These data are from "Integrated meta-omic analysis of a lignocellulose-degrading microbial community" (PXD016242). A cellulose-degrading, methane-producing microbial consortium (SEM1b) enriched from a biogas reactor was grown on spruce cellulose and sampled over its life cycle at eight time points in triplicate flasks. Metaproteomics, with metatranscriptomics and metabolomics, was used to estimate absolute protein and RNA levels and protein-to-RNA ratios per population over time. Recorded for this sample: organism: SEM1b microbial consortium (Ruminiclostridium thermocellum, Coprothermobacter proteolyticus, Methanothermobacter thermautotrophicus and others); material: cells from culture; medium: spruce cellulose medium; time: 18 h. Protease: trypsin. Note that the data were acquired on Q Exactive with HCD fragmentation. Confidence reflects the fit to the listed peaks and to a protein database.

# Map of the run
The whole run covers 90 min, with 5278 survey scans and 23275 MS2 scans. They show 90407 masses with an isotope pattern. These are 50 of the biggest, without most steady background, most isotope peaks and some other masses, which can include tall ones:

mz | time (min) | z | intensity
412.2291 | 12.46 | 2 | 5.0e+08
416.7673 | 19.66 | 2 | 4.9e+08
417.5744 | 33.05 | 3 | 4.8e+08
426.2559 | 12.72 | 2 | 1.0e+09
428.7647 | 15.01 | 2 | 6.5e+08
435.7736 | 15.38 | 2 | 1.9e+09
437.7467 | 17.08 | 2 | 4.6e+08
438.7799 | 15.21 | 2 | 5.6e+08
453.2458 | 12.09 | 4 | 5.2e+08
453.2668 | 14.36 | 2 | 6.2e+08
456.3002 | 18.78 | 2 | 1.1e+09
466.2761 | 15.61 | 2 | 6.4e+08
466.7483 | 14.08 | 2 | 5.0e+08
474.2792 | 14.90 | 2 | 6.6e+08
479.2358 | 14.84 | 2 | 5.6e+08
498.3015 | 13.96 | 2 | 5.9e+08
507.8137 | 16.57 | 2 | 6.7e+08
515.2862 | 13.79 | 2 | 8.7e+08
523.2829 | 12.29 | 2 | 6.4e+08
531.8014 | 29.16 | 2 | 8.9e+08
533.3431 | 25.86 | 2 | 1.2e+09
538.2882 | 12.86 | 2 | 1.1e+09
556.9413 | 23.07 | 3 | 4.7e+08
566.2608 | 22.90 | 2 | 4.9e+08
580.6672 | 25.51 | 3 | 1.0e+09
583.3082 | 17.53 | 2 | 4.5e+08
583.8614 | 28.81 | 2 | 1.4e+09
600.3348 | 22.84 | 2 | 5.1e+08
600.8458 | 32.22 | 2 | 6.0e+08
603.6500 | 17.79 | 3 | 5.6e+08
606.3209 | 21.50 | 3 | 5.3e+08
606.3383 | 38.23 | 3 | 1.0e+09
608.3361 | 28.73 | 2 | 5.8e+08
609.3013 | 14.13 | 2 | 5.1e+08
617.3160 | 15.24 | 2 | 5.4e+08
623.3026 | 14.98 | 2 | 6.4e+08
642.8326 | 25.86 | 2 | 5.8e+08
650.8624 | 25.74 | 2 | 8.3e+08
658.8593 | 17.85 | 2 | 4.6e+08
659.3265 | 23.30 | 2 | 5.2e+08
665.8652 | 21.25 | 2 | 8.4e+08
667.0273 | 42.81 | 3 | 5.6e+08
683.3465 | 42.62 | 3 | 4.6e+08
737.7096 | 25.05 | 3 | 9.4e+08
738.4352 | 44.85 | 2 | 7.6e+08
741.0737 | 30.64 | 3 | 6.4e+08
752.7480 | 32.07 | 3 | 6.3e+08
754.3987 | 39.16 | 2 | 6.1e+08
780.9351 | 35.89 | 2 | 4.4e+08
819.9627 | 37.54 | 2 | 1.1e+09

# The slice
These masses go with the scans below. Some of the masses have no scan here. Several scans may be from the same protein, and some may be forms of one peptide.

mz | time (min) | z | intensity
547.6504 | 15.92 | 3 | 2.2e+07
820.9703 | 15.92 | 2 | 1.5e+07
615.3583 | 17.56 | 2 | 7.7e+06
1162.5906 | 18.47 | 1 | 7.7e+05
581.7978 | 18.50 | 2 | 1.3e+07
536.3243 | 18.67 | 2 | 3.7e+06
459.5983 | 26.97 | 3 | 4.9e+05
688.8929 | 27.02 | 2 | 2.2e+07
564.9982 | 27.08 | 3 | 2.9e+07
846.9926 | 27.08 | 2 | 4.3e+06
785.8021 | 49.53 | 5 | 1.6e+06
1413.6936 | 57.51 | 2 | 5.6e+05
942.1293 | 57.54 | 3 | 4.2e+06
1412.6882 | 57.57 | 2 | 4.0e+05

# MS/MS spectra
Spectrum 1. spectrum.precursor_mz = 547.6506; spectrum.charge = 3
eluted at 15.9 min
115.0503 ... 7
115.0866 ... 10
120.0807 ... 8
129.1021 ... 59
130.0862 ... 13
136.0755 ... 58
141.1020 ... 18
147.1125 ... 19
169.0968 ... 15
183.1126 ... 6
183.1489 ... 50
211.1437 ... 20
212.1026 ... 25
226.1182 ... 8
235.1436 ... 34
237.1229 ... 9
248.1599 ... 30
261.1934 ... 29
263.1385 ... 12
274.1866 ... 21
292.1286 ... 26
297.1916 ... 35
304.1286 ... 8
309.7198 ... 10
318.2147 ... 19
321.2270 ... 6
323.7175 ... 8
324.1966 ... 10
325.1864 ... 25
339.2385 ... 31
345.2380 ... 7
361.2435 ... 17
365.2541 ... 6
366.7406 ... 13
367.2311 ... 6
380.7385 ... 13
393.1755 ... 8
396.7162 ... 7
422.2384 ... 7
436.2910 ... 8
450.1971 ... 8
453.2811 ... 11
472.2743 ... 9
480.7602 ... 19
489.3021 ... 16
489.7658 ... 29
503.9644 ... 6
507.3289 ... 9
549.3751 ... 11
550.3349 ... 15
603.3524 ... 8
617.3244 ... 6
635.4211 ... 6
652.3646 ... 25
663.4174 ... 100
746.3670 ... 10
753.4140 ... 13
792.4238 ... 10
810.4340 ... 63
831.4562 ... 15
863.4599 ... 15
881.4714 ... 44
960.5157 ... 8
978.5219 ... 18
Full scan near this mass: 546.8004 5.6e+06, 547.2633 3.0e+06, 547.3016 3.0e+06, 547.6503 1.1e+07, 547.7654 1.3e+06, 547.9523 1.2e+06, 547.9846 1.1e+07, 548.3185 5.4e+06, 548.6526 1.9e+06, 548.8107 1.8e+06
Labelled peaks: [(115.05, "b2"), (129.10, "y1-H2O"), (130.09, "y1-NH3"), (136.08, "immonium Y"), (141.10, "int PA-CO"), (147.11, "y1"), (169.10, "int PA"), (183.15, "int PI-CO"), (211.14, "int PI"), (212.10, "b3"), (226.12, "int PAG"), (248.16, "y2"), (292.13, "int YQ"), (297.19, "a4"), (325.19, "b4"), (339.24, "int PIK"), (361.24, "y3"), (380.74, "b8^2"), (393.18, "int TYQ"), (396.72, "y7-H2O^2"), (436.29, "int PIKP"), (450.20, "int GTYQ"), (453.28, "b5"), (472.27, "y4-NH3"), (480.76, "y9-H2O^2"), (489.30, "y4"), (489.77, "y9^2"), (549.38, "int PIKPL"), (550.33, "b6"), (635.42, "a7"), (652.36, "y5"), (663.42, "b7"), (753.41, "y6"), (792.42, "y7-H2O"), (810.43, "y7"), (863.46, "y8-H2O"), (881.47, "y8"), (960.52, "y9-H2O"), (978.52, "y9")]
First choice: GGPIKPLPAGTYQITK
Probability correct: 0.99
Other possibilities: none close
From: Probable butyrate kinase (buk, B5Y8N0, Coprothermobacter proteolyticus)

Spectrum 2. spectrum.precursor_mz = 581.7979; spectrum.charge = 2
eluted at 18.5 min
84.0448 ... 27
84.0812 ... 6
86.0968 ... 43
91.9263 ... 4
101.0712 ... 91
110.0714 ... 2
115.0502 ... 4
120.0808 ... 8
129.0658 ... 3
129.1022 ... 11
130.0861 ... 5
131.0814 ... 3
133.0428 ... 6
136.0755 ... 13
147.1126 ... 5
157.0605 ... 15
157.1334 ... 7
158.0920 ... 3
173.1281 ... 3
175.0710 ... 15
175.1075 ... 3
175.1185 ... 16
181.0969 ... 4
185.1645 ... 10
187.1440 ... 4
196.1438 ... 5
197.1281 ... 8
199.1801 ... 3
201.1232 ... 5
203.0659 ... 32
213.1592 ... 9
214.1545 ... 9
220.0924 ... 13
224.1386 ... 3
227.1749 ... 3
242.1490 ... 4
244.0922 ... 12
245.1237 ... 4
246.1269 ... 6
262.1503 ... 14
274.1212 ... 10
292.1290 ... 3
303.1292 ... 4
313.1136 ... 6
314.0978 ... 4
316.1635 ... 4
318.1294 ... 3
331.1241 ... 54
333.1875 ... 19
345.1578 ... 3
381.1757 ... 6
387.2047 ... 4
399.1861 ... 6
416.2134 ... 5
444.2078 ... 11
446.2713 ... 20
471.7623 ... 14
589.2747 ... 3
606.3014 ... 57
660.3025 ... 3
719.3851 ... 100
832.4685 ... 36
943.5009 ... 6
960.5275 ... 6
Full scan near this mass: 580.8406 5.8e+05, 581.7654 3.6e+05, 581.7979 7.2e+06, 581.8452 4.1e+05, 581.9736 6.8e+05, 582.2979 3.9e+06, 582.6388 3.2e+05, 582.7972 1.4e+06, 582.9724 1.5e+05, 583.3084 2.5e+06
Labelled peaks: [(84.04, "immonium Q-NH3"), (86.10, "immonium L/I"), (101.07, "immonium Q"), (133.04, "immonium C(cam)"), (158.09, "y1-NH3"), (175.07, "a2"), (175.12, "y1"), (199.18, "int IL-CO"), (203.07, "b2"), (214.15, "int QI-CO"), (227.17, "int IL"), (242.15, "int QI"), (244.09, "int DQ"), (245.12, "y2-NH3"), (246.13, "int LC[Carbamidomethyl]-CO"), (262.15, "y2"), (274.12, "int LC[Carbamidomethyl]"), (303.13, "a3"), (313.11, "b3-H2O"), (314.10, "b3-NH3"), (316.16, "y3-NH3"), (331.12, "b3"), (333.19, "y3"), (345.16, "int C[Carbamidomethyl]IA"), (387.20, "int ILC[Carbamidomethyl]"), (416.21, "a4"), (444.21, "b4"), (446.27, "y4"), (471.76, "y8-H2O^2"), (589.27, "y5-NH3"), (606.30, "y5"), (719.39, "y6"), (832.47, "y7"), (943.50, "y8-NH3"), (960.53, "y8")]
First choice: SDQILC[Carbamidomethyl]IASR
Probability correct: 0.99
Other possibilities: none close
From: Probable butyrate kinase (buk, B5Y8N0, Coprothermobacter proteolyticus)

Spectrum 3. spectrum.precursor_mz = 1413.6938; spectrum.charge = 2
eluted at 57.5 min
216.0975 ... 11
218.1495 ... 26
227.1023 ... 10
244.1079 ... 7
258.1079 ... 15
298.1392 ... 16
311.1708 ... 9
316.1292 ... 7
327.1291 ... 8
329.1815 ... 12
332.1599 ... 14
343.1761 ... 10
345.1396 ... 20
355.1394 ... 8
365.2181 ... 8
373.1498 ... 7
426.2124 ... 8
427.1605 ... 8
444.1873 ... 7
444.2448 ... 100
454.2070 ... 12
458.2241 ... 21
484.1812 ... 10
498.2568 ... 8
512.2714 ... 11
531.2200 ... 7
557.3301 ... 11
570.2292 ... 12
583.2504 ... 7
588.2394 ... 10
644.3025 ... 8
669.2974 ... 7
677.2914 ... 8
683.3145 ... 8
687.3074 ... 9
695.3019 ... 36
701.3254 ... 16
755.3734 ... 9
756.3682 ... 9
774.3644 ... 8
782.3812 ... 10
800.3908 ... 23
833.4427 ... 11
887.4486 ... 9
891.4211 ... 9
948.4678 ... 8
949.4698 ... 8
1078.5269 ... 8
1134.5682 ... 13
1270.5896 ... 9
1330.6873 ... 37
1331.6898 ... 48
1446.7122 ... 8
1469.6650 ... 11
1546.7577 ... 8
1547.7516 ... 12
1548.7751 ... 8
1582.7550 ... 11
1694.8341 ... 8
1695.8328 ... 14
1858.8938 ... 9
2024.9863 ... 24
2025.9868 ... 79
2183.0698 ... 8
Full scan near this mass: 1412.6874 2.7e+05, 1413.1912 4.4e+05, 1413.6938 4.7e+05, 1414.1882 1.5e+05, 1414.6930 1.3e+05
Labelled peaks: [(218.15, "y2"), (298.14, "int PEA"), (311.17, "b3-H2O"), (327.13, "int SQE-H2O"), (329.18, "b3"), (332.16, "int PAY"), (343.18, "int WGV"), (345.14, "int SQE"), (355.14, "int EWG-H2O"), (373.15, "int EWG"), (444.19, "int QEW"), (444.24, "y4"), (458.22, "b4"), (498.26, "int PVSVD"), (531.22, "int SQEW"), (557.33, "y5"), (644.30, "b5"), (683.31, "b6-H2O"), (695.30, "int PAYFTD"), (701.33, "b6"), (782.38, "b7-H2O"), (800.39, "b7"), (833.44, "y7"), (948.47, "y8"), (949.47, "y8+i"), (1134.57, "y10"), (1330.69, "y12"), (1331.69, "y12+i"), (1546.76, "y14"), (1547.75, "y14+i"), (1858.89, "b17-H2O"), (2024.99, "y18"), (2025.99, "y18+i")]
First choice: LSQEWGVPAYFTDPVSVDEFIPEAK isolated at M+2
Probability correct: 0.99
Other possibilities: none close
From: Probable butyrate kinase (buk, B5Y8N0, Coprothermobacter proteolyticus)

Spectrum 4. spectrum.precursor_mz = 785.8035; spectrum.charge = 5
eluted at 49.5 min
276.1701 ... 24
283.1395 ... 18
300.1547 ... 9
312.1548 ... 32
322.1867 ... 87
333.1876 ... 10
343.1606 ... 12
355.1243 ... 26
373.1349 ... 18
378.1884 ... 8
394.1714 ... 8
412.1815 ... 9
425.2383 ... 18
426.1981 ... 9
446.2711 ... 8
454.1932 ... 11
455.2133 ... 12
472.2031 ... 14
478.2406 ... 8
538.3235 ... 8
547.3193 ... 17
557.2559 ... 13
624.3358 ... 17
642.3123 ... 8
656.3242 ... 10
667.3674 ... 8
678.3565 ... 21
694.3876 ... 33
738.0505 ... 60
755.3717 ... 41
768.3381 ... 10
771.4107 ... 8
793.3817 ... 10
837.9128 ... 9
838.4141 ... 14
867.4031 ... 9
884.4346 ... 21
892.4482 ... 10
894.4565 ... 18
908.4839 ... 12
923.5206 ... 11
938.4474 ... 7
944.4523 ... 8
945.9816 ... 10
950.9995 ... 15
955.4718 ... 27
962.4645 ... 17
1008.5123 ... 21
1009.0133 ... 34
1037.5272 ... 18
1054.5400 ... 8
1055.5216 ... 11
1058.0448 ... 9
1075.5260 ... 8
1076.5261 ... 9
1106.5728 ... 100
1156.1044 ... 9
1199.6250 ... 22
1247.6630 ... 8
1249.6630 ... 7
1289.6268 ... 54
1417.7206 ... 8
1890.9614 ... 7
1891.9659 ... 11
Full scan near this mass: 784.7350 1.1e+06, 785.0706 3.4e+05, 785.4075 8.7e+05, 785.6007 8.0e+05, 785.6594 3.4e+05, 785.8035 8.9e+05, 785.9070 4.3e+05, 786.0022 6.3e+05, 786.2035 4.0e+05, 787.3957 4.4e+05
Labelled peaks: [(300.15, "int EVA"), (312.15, "int PVD"), (322.19, "y2"), (343.16, "int NEV"), (355.12, "int ENE-H2O"), (373.13, "int ENE"), (425.24, "int PVDL"), (472.20, "int ENEV"), (538.32, "int PVDLL"), (557.26, "b5"), (656.32, "b6"), (667.37, "int PVDLLE"), (678.36, "y5"), (738.05, "y18^3"), (768.34, "b7-NH3"), (793.38, "y6"), (837.91, "y13^2"), (838.41, "y13^2+i"), (867.40, "b8-NH3"), (884.43, "b8"), (892.45, "y7"), (894.46, "y14^2"), (938.45, "b9-NH3"), (951.00, "y15^2"), (955.47, "b9"), (1008.51, "y16^2"), (1009.01, "y16^2+i"), (1054.54, "b10"), (1055.52, "y8"), (1058.04, "y17^2"), (1106.57, "y18^2"), (1156.10, "y19^2"), (1199.63, "y20^2"), (1289.63, "y10"), (1417.72, "y11")]
First choice: ALENEVEVAVEENVSVPVDLLEQKPHYVDQIDFR isolated at M+2
Probability correct: 0.95
Other possibilities: none close
From: Probable butyrate kinase (buk, B5Y8N0, Coprothermobacter proteolyticus)

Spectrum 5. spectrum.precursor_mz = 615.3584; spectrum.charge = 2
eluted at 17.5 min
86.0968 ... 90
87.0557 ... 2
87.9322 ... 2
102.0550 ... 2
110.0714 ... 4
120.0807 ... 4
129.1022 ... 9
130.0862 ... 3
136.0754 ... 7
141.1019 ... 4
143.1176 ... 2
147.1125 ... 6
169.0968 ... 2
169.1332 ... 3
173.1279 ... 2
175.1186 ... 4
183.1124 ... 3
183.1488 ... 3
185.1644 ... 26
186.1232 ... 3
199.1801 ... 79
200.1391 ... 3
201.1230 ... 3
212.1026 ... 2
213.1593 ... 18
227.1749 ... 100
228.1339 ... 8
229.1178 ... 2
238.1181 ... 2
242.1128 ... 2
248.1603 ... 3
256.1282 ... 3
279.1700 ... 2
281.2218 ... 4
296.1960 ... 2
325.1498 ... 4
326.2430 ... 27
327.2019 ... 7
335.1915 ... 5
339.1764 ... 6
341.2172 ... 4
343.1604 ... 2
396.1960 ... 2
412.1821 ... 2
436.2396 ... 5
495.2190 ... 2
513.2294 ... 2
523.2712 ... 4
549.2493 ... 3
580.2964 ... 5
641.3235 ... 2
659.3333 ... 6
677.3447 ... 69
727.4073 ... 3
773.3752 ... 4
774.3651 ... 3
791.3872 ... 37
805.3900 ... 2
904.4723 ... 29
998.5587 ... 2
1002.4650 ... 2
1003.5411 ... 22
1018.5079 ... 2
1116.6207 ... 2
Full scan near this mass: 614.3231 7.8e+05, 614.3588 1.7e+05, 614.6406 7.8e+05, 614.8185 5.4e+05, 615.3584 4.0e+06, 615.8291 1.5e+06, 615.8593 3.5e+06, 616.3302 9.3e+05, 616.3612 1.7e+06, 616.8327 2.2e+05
Labelled peaks: [(86.10, "immonium L/I"), (87.06, "immonium N"), (129.10, "y1-H2O"), (130.09, "y1-NH3"), (147.11, "y1"), (185.16, "int LV-CO"), (199.18, "a2"), (200.14, "int IN-CO"), (212.10, "int NP"), (213.16, "int LV"), (227.17, "b2"), (228.13, "int IN"), (242.11, "int PGS"), (248.16, "y2"), (326.24, "b3"), (327.20, "int VIN"), (335.19, "y3"), (339.18, "y7^2"), (343.16, "int PGST"), (396.20, "y8^2"), (436.24, "y4"), (523.27, "y5"), (580.30, "y6"), (659.33, "y7-H2O"), (677.34, "y7"), (773.38, "y8-H2O"), (774.37, "y8-NH3"), (791.39, "y8"), (904.47, "y9"), (1003.54, "y10"), (1116.62, "y11")]
First choice: ILVINPGSTSTK
Probability correct: 0.99
Other possibilities: none close
From: Probable butyrate kinase (buk, B5Y8N0, Coprothermobacter proteolyticus)

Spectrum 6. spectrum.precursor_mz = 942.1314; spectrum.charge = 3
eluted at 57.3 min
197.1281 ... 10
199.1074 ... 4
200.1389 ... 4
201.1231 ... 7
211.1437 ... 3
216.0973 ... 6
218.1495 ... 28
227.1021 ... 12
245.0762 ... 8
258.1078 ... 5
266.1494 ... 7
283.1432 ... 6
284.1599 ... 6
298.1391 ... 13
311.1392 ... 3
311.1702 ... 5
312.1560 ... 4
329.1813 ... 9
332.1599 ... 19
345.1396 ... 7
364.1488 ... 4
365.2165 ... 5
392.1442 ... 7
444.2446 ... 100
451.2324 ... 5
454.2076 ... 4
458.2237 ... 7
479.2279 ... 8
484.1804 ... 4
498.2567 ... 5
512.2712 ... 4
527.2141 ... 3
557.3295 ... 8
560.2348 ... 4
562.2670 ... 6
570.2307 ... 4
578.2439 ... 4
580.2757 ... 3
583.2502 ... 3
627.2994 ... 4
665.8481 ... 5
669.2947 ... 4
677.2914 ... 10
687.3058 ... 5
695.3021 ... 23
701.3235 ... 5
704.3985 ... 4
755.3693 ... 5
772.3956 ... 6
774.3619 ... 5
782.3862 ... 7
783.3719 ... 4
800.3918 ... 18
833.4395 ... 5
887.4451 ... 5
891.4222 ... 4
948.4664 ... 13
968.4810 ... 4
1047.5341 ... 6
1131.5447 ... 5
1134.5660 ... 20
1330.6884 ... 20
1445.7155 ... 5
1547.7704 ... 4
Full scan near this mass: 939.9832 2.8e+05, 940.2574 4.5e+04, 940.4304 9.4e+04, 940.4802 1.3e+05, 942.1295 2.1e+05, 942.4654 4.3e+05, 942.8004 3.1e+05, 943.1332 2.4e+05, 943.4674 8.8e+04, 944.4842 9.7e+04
Labelled peaks: [(197.13, "int VP"), (199.11, "int PE-CO"), (200.14, "y2-H2O"), (201.12, "b2"), (211.14, "int IP"), (216.10, "int SQ"), (218.15, "y2"), (227.10, "int PE"), (245.08, "int DE"), (258.11, "int QE"), (266.15, "int PVS-H2O"), (283.14, "int YF-CO"), (284.16, "int PVS"), (298.14, "int PEA"), (311.14, "int YF"), (311.17, "b3-H2O"), (312.16, "b3-NH3"), (329.18, "b3"), (332.16, "int PAY"), (345.14, "int SQE"), (364.15, "int FTD"), (392.14, "int DEF"), (444.24, "y4"), (458.22, "b4"), (479.23, "int PAYF"), (498.26, "int PVSVD"), (527.21, "int YFTD"), (557.33, "y5"), (580.28, "int PAYFT"), (627.30, "int PVSVDE"), (665.85, "y12^2"), (695.30, "int PAYFTD"), (701.32, "b6"), (704.40, "y6"), (772.40, "a7"), (782.39, "b7-H2O"), (783.37, "b7-NH3"), (800.39, "b7"), (833.44, "y7"), (948.47, "y8"), (968.48, "b9"), (1047.53, "y9"), (1131.54, "b10"), (1134.57, "y10"), (1330.69, "y12"), (1445.72, "y13")]
First choice: LSQEWGVPAYFTDPVSVDEFIPEAK
Probability correct: 0.99
Other possibilities: none close
From: Probable butyrate kinase (buk, B5Y8N0, Coprothermobacter proteolyticus)

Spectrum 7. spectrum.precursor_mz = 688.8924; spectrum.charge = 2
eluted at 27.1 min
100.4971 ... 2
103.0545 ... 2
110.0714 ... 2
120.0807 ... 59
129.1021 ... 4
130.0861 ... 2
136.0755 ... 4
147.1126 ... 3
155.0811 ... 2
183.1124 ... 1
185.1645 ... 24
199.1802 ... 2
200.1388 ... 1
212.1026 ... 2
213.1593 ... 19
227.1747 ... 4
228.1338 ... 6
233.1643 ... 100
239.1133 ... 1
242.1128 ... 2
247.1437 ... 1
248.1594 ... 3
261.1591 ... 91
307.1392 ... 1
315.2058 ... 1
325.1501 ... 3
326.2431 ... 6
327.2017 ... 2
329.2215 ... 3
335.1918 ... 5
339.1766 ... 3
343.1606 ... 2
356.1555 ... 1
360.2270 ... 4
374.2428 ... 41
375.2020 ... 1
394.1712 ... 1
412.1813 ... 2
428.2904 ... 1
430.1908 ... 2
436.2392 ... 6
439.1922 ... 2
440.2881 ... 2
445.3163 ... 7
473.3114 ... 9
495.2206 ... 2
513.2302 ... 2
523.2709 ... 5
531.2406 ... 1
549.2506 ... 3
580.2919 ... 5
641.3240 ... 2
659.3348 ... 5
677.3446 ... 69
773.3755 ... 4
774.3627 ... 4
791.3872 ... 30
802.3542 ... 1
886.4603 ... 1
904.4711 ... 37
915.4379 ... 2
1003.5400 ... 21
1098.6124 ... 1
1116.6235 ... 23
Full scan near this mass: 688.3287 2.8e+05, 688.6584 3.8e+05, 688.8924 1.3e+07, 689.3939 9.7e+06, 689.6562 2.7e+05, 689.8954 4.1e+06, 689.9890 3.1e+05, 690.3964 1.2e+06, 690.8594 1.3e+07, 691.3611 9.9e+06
Against scan 5, the neutral mass is about 147.07 Da heavier. Recurring here: scan 5's y5, y6, y7, y7^2, y8, y9, y10 and y11. Moved by the same mass: that scan's b2 to 374.24 (b3 here), b3 to 473.31 (b4 here).
Labelled peaks: [(120.08, "immonium F"), (129.10, "y1-H2O"), (130.09, "y1-NH3"), (147.11, "y1"), (155.08, "int PG"), (185.16, "int LV-CO"), (199.18, "int IL-CO"), (200.14, "int IN-CO"), (212.10, "int NP"), (213.16, "int LV"), (227.17, "int IL"), (228.13, "int IN"), (233.16, "a2"), (242.11, "int PGS"), (248.16, "y2"), (261.16, "b2"), (326.24, "int ILV"), (327.20, "int VIN"), (335.19, "y3"), (339.18, "y7^2"), (343.16, "int PGST"), (356.16, "int NPGS"), (374.24, "b3"), (430.19, "int PGSTS"), (436.24, "y4"), (440.29, "int LVIN"), (445.32, "a4"), (473.31, "b4"), (523.27, "y5"), (531.24, "int PGSTST"), (580.29, "y6"), (659.33, "y7-H2O"), (677.34, "y7"), (773.38, "y8-H2O"), (774.36, "y8-NH3"), (791.39, "y8"), (886.46, "y9-H2O"), (904.47, "y9"), (1003.54, "y10"), (1098.61, "y11-H2O"), (1116.62, "y11")]
First choice: FILVINPGSTSTK
Probability correct: 0.99
Other possibilities: none close
From: Probable butyrate kinase (buk, B5Y8N0, Coprothermobacter proteolyticus)

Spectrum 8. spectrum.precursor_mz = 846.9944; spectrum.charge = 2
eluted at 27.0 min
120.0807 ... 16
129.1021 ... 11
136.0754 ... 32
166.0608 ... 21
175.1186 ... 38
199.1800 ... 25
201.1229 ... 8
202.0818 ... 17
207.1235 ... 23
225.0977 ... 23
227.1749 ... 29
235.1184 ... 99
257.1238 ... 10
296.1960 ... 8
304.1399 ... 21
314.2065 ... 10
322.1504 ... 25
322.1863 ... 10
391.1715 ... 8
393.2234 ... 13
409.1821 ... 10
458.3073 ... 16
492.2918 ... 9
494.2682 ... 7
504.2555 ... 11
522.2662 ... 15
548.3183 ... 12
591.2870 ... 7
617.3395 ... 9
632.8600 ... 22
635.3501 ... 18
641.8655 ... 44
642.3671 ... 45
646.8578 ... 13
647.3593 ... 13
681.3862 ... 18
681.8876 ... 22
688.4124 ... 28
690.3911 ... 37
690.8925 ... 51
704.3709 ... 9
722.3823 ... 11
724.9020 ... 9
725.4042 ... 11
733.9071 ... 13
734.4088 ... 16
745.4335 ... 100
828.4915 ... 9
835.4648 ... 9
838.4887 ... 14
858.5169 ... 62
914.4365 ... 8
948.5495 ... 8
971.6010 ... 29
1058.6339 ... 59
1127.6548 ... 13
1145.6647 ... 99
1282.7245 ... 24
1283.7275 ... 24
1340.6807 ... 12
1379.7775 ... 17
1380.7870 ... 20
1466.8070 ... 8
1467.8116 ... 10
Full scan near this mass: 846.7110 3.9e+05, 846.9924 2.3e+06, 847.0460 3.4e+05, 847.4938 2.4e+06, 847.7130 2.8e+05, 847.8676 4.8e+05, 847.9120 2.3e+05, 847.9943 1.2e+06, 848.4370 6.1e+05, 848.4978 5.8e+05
Labelled peaks: [(120.08, "immonium F"), (175.12, "y1"), (199.18, "a2"), (201.12, "int LS"), (207.12, "int PH-CO"), (225.10, "int HS"), (227.17, "b2"), (235.12, "int PH"), (296.20, "b3-H2O"), (304.14, "int SPH-H2O"), (314.21, "b3"), (322.15, "int SPH"), (322.19, "y2"), (393.22, "y3"), (409.18, "int SPHS"), (492.29, "y4"), (522.27, "int PHSSL"), (548.32, "b5"), (617.34, "b6-H2O"), (632.86, "y12-H2O^2"), (635.35, "b6"), (641.87, "y12^2"), (642.37, "y12^2+i"), (681.39, "y13-H2O^2"), (681.89, "y13-H2O^2+i"), (688.41, "y6"), (690.39, "y13^2"), (690.89, "y13^2+i"), (704.37, "b7-H2O"), (722.38, "b7"), (724.90, "y14-H2O^2"), (725.40, "y14-H2O^2+i"), (733.91, "y14^2"), (734.41, "y14^2+i"), (745.43, "y7"), (835.46, "b8"), (858.52, "y8"), (948.55, "b9"), (971.60, "y9"), (1058.63, "y10"), (1127.65, "y11-H2O"), (1145.66, "y11"), (1282.72, "y12"), (1283.73, "y12+i"), (1379.78, "y13"), (1380.79, "y13+i"), (1466.81, "y14"), (1467.81, "y14+i")]
First choice: ILSPHSSLIGPVVAFR
Probability correct: 0.99
Other possibilities: none close
From: Probable butyrate kinase (buk, B5Y8N0, Coprothermobacter proteolyticus)

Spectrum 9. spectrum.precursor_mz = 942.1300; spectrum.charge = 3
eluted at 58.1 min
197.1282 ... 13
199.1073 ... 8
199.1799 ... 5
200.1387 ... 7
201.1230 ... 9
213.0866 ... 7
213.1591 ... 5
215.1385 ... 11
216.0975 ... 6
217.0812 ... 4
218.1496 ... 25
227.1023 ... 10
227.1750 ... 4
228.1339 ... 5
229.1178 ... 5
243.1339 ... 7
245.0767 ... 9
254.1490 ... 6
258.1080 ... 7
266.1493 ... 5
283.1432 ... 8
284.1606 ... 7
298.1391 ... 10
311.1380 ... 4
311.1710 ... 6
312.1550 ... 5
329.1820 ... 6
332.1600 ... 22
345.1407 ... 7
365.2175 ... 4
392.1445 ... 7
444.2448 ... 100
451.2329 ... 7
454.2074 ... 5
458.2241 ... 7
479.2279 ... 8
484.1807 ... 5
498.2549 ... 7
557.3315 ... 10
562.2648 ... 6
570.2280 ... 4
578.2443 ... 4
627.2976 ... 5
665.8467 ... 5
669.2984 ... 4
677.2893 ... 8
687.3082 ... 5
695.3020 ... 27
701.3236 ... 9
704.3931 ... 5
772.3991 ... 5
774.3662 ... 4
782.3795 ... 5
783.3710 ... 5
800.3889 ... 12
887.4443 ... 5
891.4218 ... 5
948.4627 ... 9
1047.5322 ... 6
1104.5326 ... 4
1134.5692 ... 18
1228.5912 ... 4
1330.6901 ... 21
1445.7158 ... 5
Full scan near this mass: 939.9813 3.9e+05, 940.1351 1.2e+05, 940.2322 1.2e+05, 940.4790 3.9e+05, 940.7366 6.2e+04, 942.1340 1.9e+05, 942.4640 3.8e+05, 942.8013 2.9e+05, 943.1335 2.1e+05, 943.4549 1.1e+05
Same precursor as scan 6. Recurring here: scan 6's y5, y6, y8, y9, y10, y12, y12^2 and y13.
Labelled peaks: [(197.13, "int VP"), (199.11, "int PE-CO"), (200.14, "y2-H2O"), (201.12, "b2"), (213.09, "int DP"), (216.10, "int SQ"), (217.08, "int TD"), (218.15, "y2"), (227.10, "int PE"), (245.08, "int DE"), (254.15, "int GVP"), (258.11, "int QE"), (266.15, "int PVS-H2O"), (283.14, "int YF-CO"), (284.16, "int PVS"), (298.14, "int PEA"), (311.14, "int YF"), (311.17, "b3-H2O"), (312.16, "b3-NH3"), (329.18, "b3"), (332.16, "int PAY"), (345.14, "int SQE"), (392.14, "int DEF"), (444.24, "y4"), (458.22, "b4"), (479.23, "int PAYF"), (498.25, "int PVSVD"), (557.33, "y5"), (627.30, "int PVSVDE"), (665.85, "y12^2"), (695.30, "int PAYFTD"), (701.32, "b6"), (704.39, "y6"), (772.40, "a7"), (782.38, "b7-H2O"), (783.37, "b7-NH3"), (800.39, "b7"), (948.46, "y8"), (1047.53, "y9"), (1134.57, "y10"), (1330.69, "y12"), (1445.72, "y13")]
First choice: LSQEWGVPAYFTDPVSVDEFIPEAK
Probability correct: 0.99
Other possibilities: none close
From: Probable butyrate kinase (buk, B5Y8N0, Coprothermobacter proteolyticus)

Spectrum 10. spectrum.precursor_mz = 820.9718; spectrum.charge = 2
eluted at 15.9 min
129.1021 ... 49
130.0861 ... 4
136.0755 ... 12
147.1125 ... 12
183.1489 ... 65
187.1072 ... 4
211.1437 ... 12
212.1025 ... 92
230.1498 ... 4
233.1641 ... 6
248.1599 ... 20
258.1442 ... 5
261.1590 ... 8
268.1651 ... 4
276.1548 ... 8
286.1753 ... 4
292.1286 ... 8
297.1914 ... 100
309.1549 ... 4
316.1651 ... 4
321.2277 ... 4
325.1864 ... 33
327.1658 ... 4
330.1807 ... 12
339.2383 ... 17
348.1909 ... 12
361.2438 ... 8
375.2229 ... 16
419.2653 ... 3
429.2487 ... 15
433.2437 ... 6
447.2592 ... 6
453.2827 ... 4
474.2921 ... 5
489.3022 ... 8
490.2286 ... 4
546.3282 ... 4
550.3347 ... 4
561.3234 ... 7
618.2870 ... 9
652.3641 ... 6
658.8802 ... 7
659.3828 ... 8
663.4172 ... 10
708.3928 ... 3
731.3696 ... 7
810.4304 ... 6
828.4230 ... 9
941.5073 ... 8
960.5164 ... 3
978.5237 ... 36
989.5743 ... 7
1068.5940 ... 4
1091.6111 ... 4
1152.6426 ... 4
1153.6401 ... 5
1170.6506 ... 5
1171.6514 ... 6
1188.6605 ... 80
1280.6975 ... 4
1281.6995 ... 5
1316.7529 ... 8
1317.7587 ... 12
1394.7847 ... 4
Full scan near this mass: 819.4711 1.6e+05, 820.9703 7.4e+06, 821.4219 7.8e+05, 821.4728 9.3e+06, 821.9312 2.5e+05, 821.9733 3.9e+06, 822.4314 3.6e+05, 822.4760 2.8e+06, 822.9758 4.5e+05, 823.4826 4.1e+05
Same neutral mass as scan 1, in a different charge state and at about the same time. Shared peaks include scan 1's b7, y1, y2, y3, y4, y5, y7 and y9.
Labelled peaks: [(129.10, "y1-H2O"), (130.09, "y1-NH3"), (136.08, "immonium Y"), (147.11, "y1"), (183.15, "int PI-CO"), (211.14, "int PI"), (212.10, "b3"), (230.15, "y2-H2O"), (248.16, "y2"), (268.17, "int GPI"), (292.13, "int YQ"), (297.19, "a4"), (325.19, "b4"), (327.17, "int PAGT"), (339.24, "int PIK"), (361.24, "y3"), (453.28, "b5"), (489.30, "y4"), (490.23, "int PAGTY"), (550.33, "b6"), (618.29, "int PAGTYQ"), (652.36, "y5"), (658.88, "y12^2"), (659.38, "y12^2+i"), (663.42, "b7"), (810.43, "y7"), (960.52, "y9-H2O"), (978.52, "y9"), (989.57, "b11"), (1091.61, "y10"), (1152.64, "b12"), (1153.64, "b12+i"), (1170.65, "y11-H2O"), (1171.65, "y11-H2O+i"), (1188.66, "y11"), (1280.70, "b13"), (1281.70, "b13+i"), (1316.75, "y12"), (1317.76, "y12+i")]
First choice: GGPIKPLPAGTYQITK
Probability correct: 0.99
Other possibilities: none close
From: Probable butyrate kinase (buk, B5Y8N0, Coprothermobacter proteolyticus)

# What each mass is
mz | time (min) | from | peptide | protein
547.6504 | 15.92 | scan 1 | GGPIKPLPAGTYQITK | buk
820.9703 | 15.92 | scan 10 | GGPIKPLPAGTYQITK | buk
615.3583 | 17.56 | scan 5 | ILVINPGSTSTK | buk
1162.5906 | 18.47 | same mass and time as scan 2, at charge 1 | SDQILC[Carbamidomethyl]IASR | buk
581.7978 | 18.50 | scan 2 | SDQILC[Carbamidomethyl]IASR | buk
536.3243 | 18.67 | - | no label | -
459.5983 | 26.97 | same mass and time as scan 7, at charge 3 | FILVINPGSTSTK | buk
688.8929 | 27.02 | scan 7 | FILVINPGSTSTK | buk
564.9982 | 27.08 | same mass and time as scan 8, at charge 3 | ILSPHSSLIGPVVAFR | buk
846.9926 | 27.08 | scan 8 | ILSPHSSLIGPVVAFR | buk
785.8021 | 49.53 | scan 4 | ALENEVEVAVEENVSVPVDLLEQKPHYVDQIDFR isolated at M+2 | buk
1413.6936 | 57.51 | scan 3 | LSQEWGVPAYFTDPVSVDEFIPEAK isolated at M+2 | buk
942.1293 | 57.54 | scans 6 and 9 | LSQEWGVPAYFTDPVSVDEFIPEAK | buk
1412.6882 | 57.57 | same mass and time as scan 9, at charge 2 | LSQEWGVPAYFTDPVSVDEFIPEAK | buk

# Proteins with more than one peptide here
- Scans 1, 2, 3, 4, 5, 6, 7, 8, 9 and 10: 7 peptides of Probable butyrate kinase (buk, B5Y8N0, Coprothermobacter proteolyticus). These scans cover residues 7-19, 25-58, 73-98 and 109-149 of its 366 residues.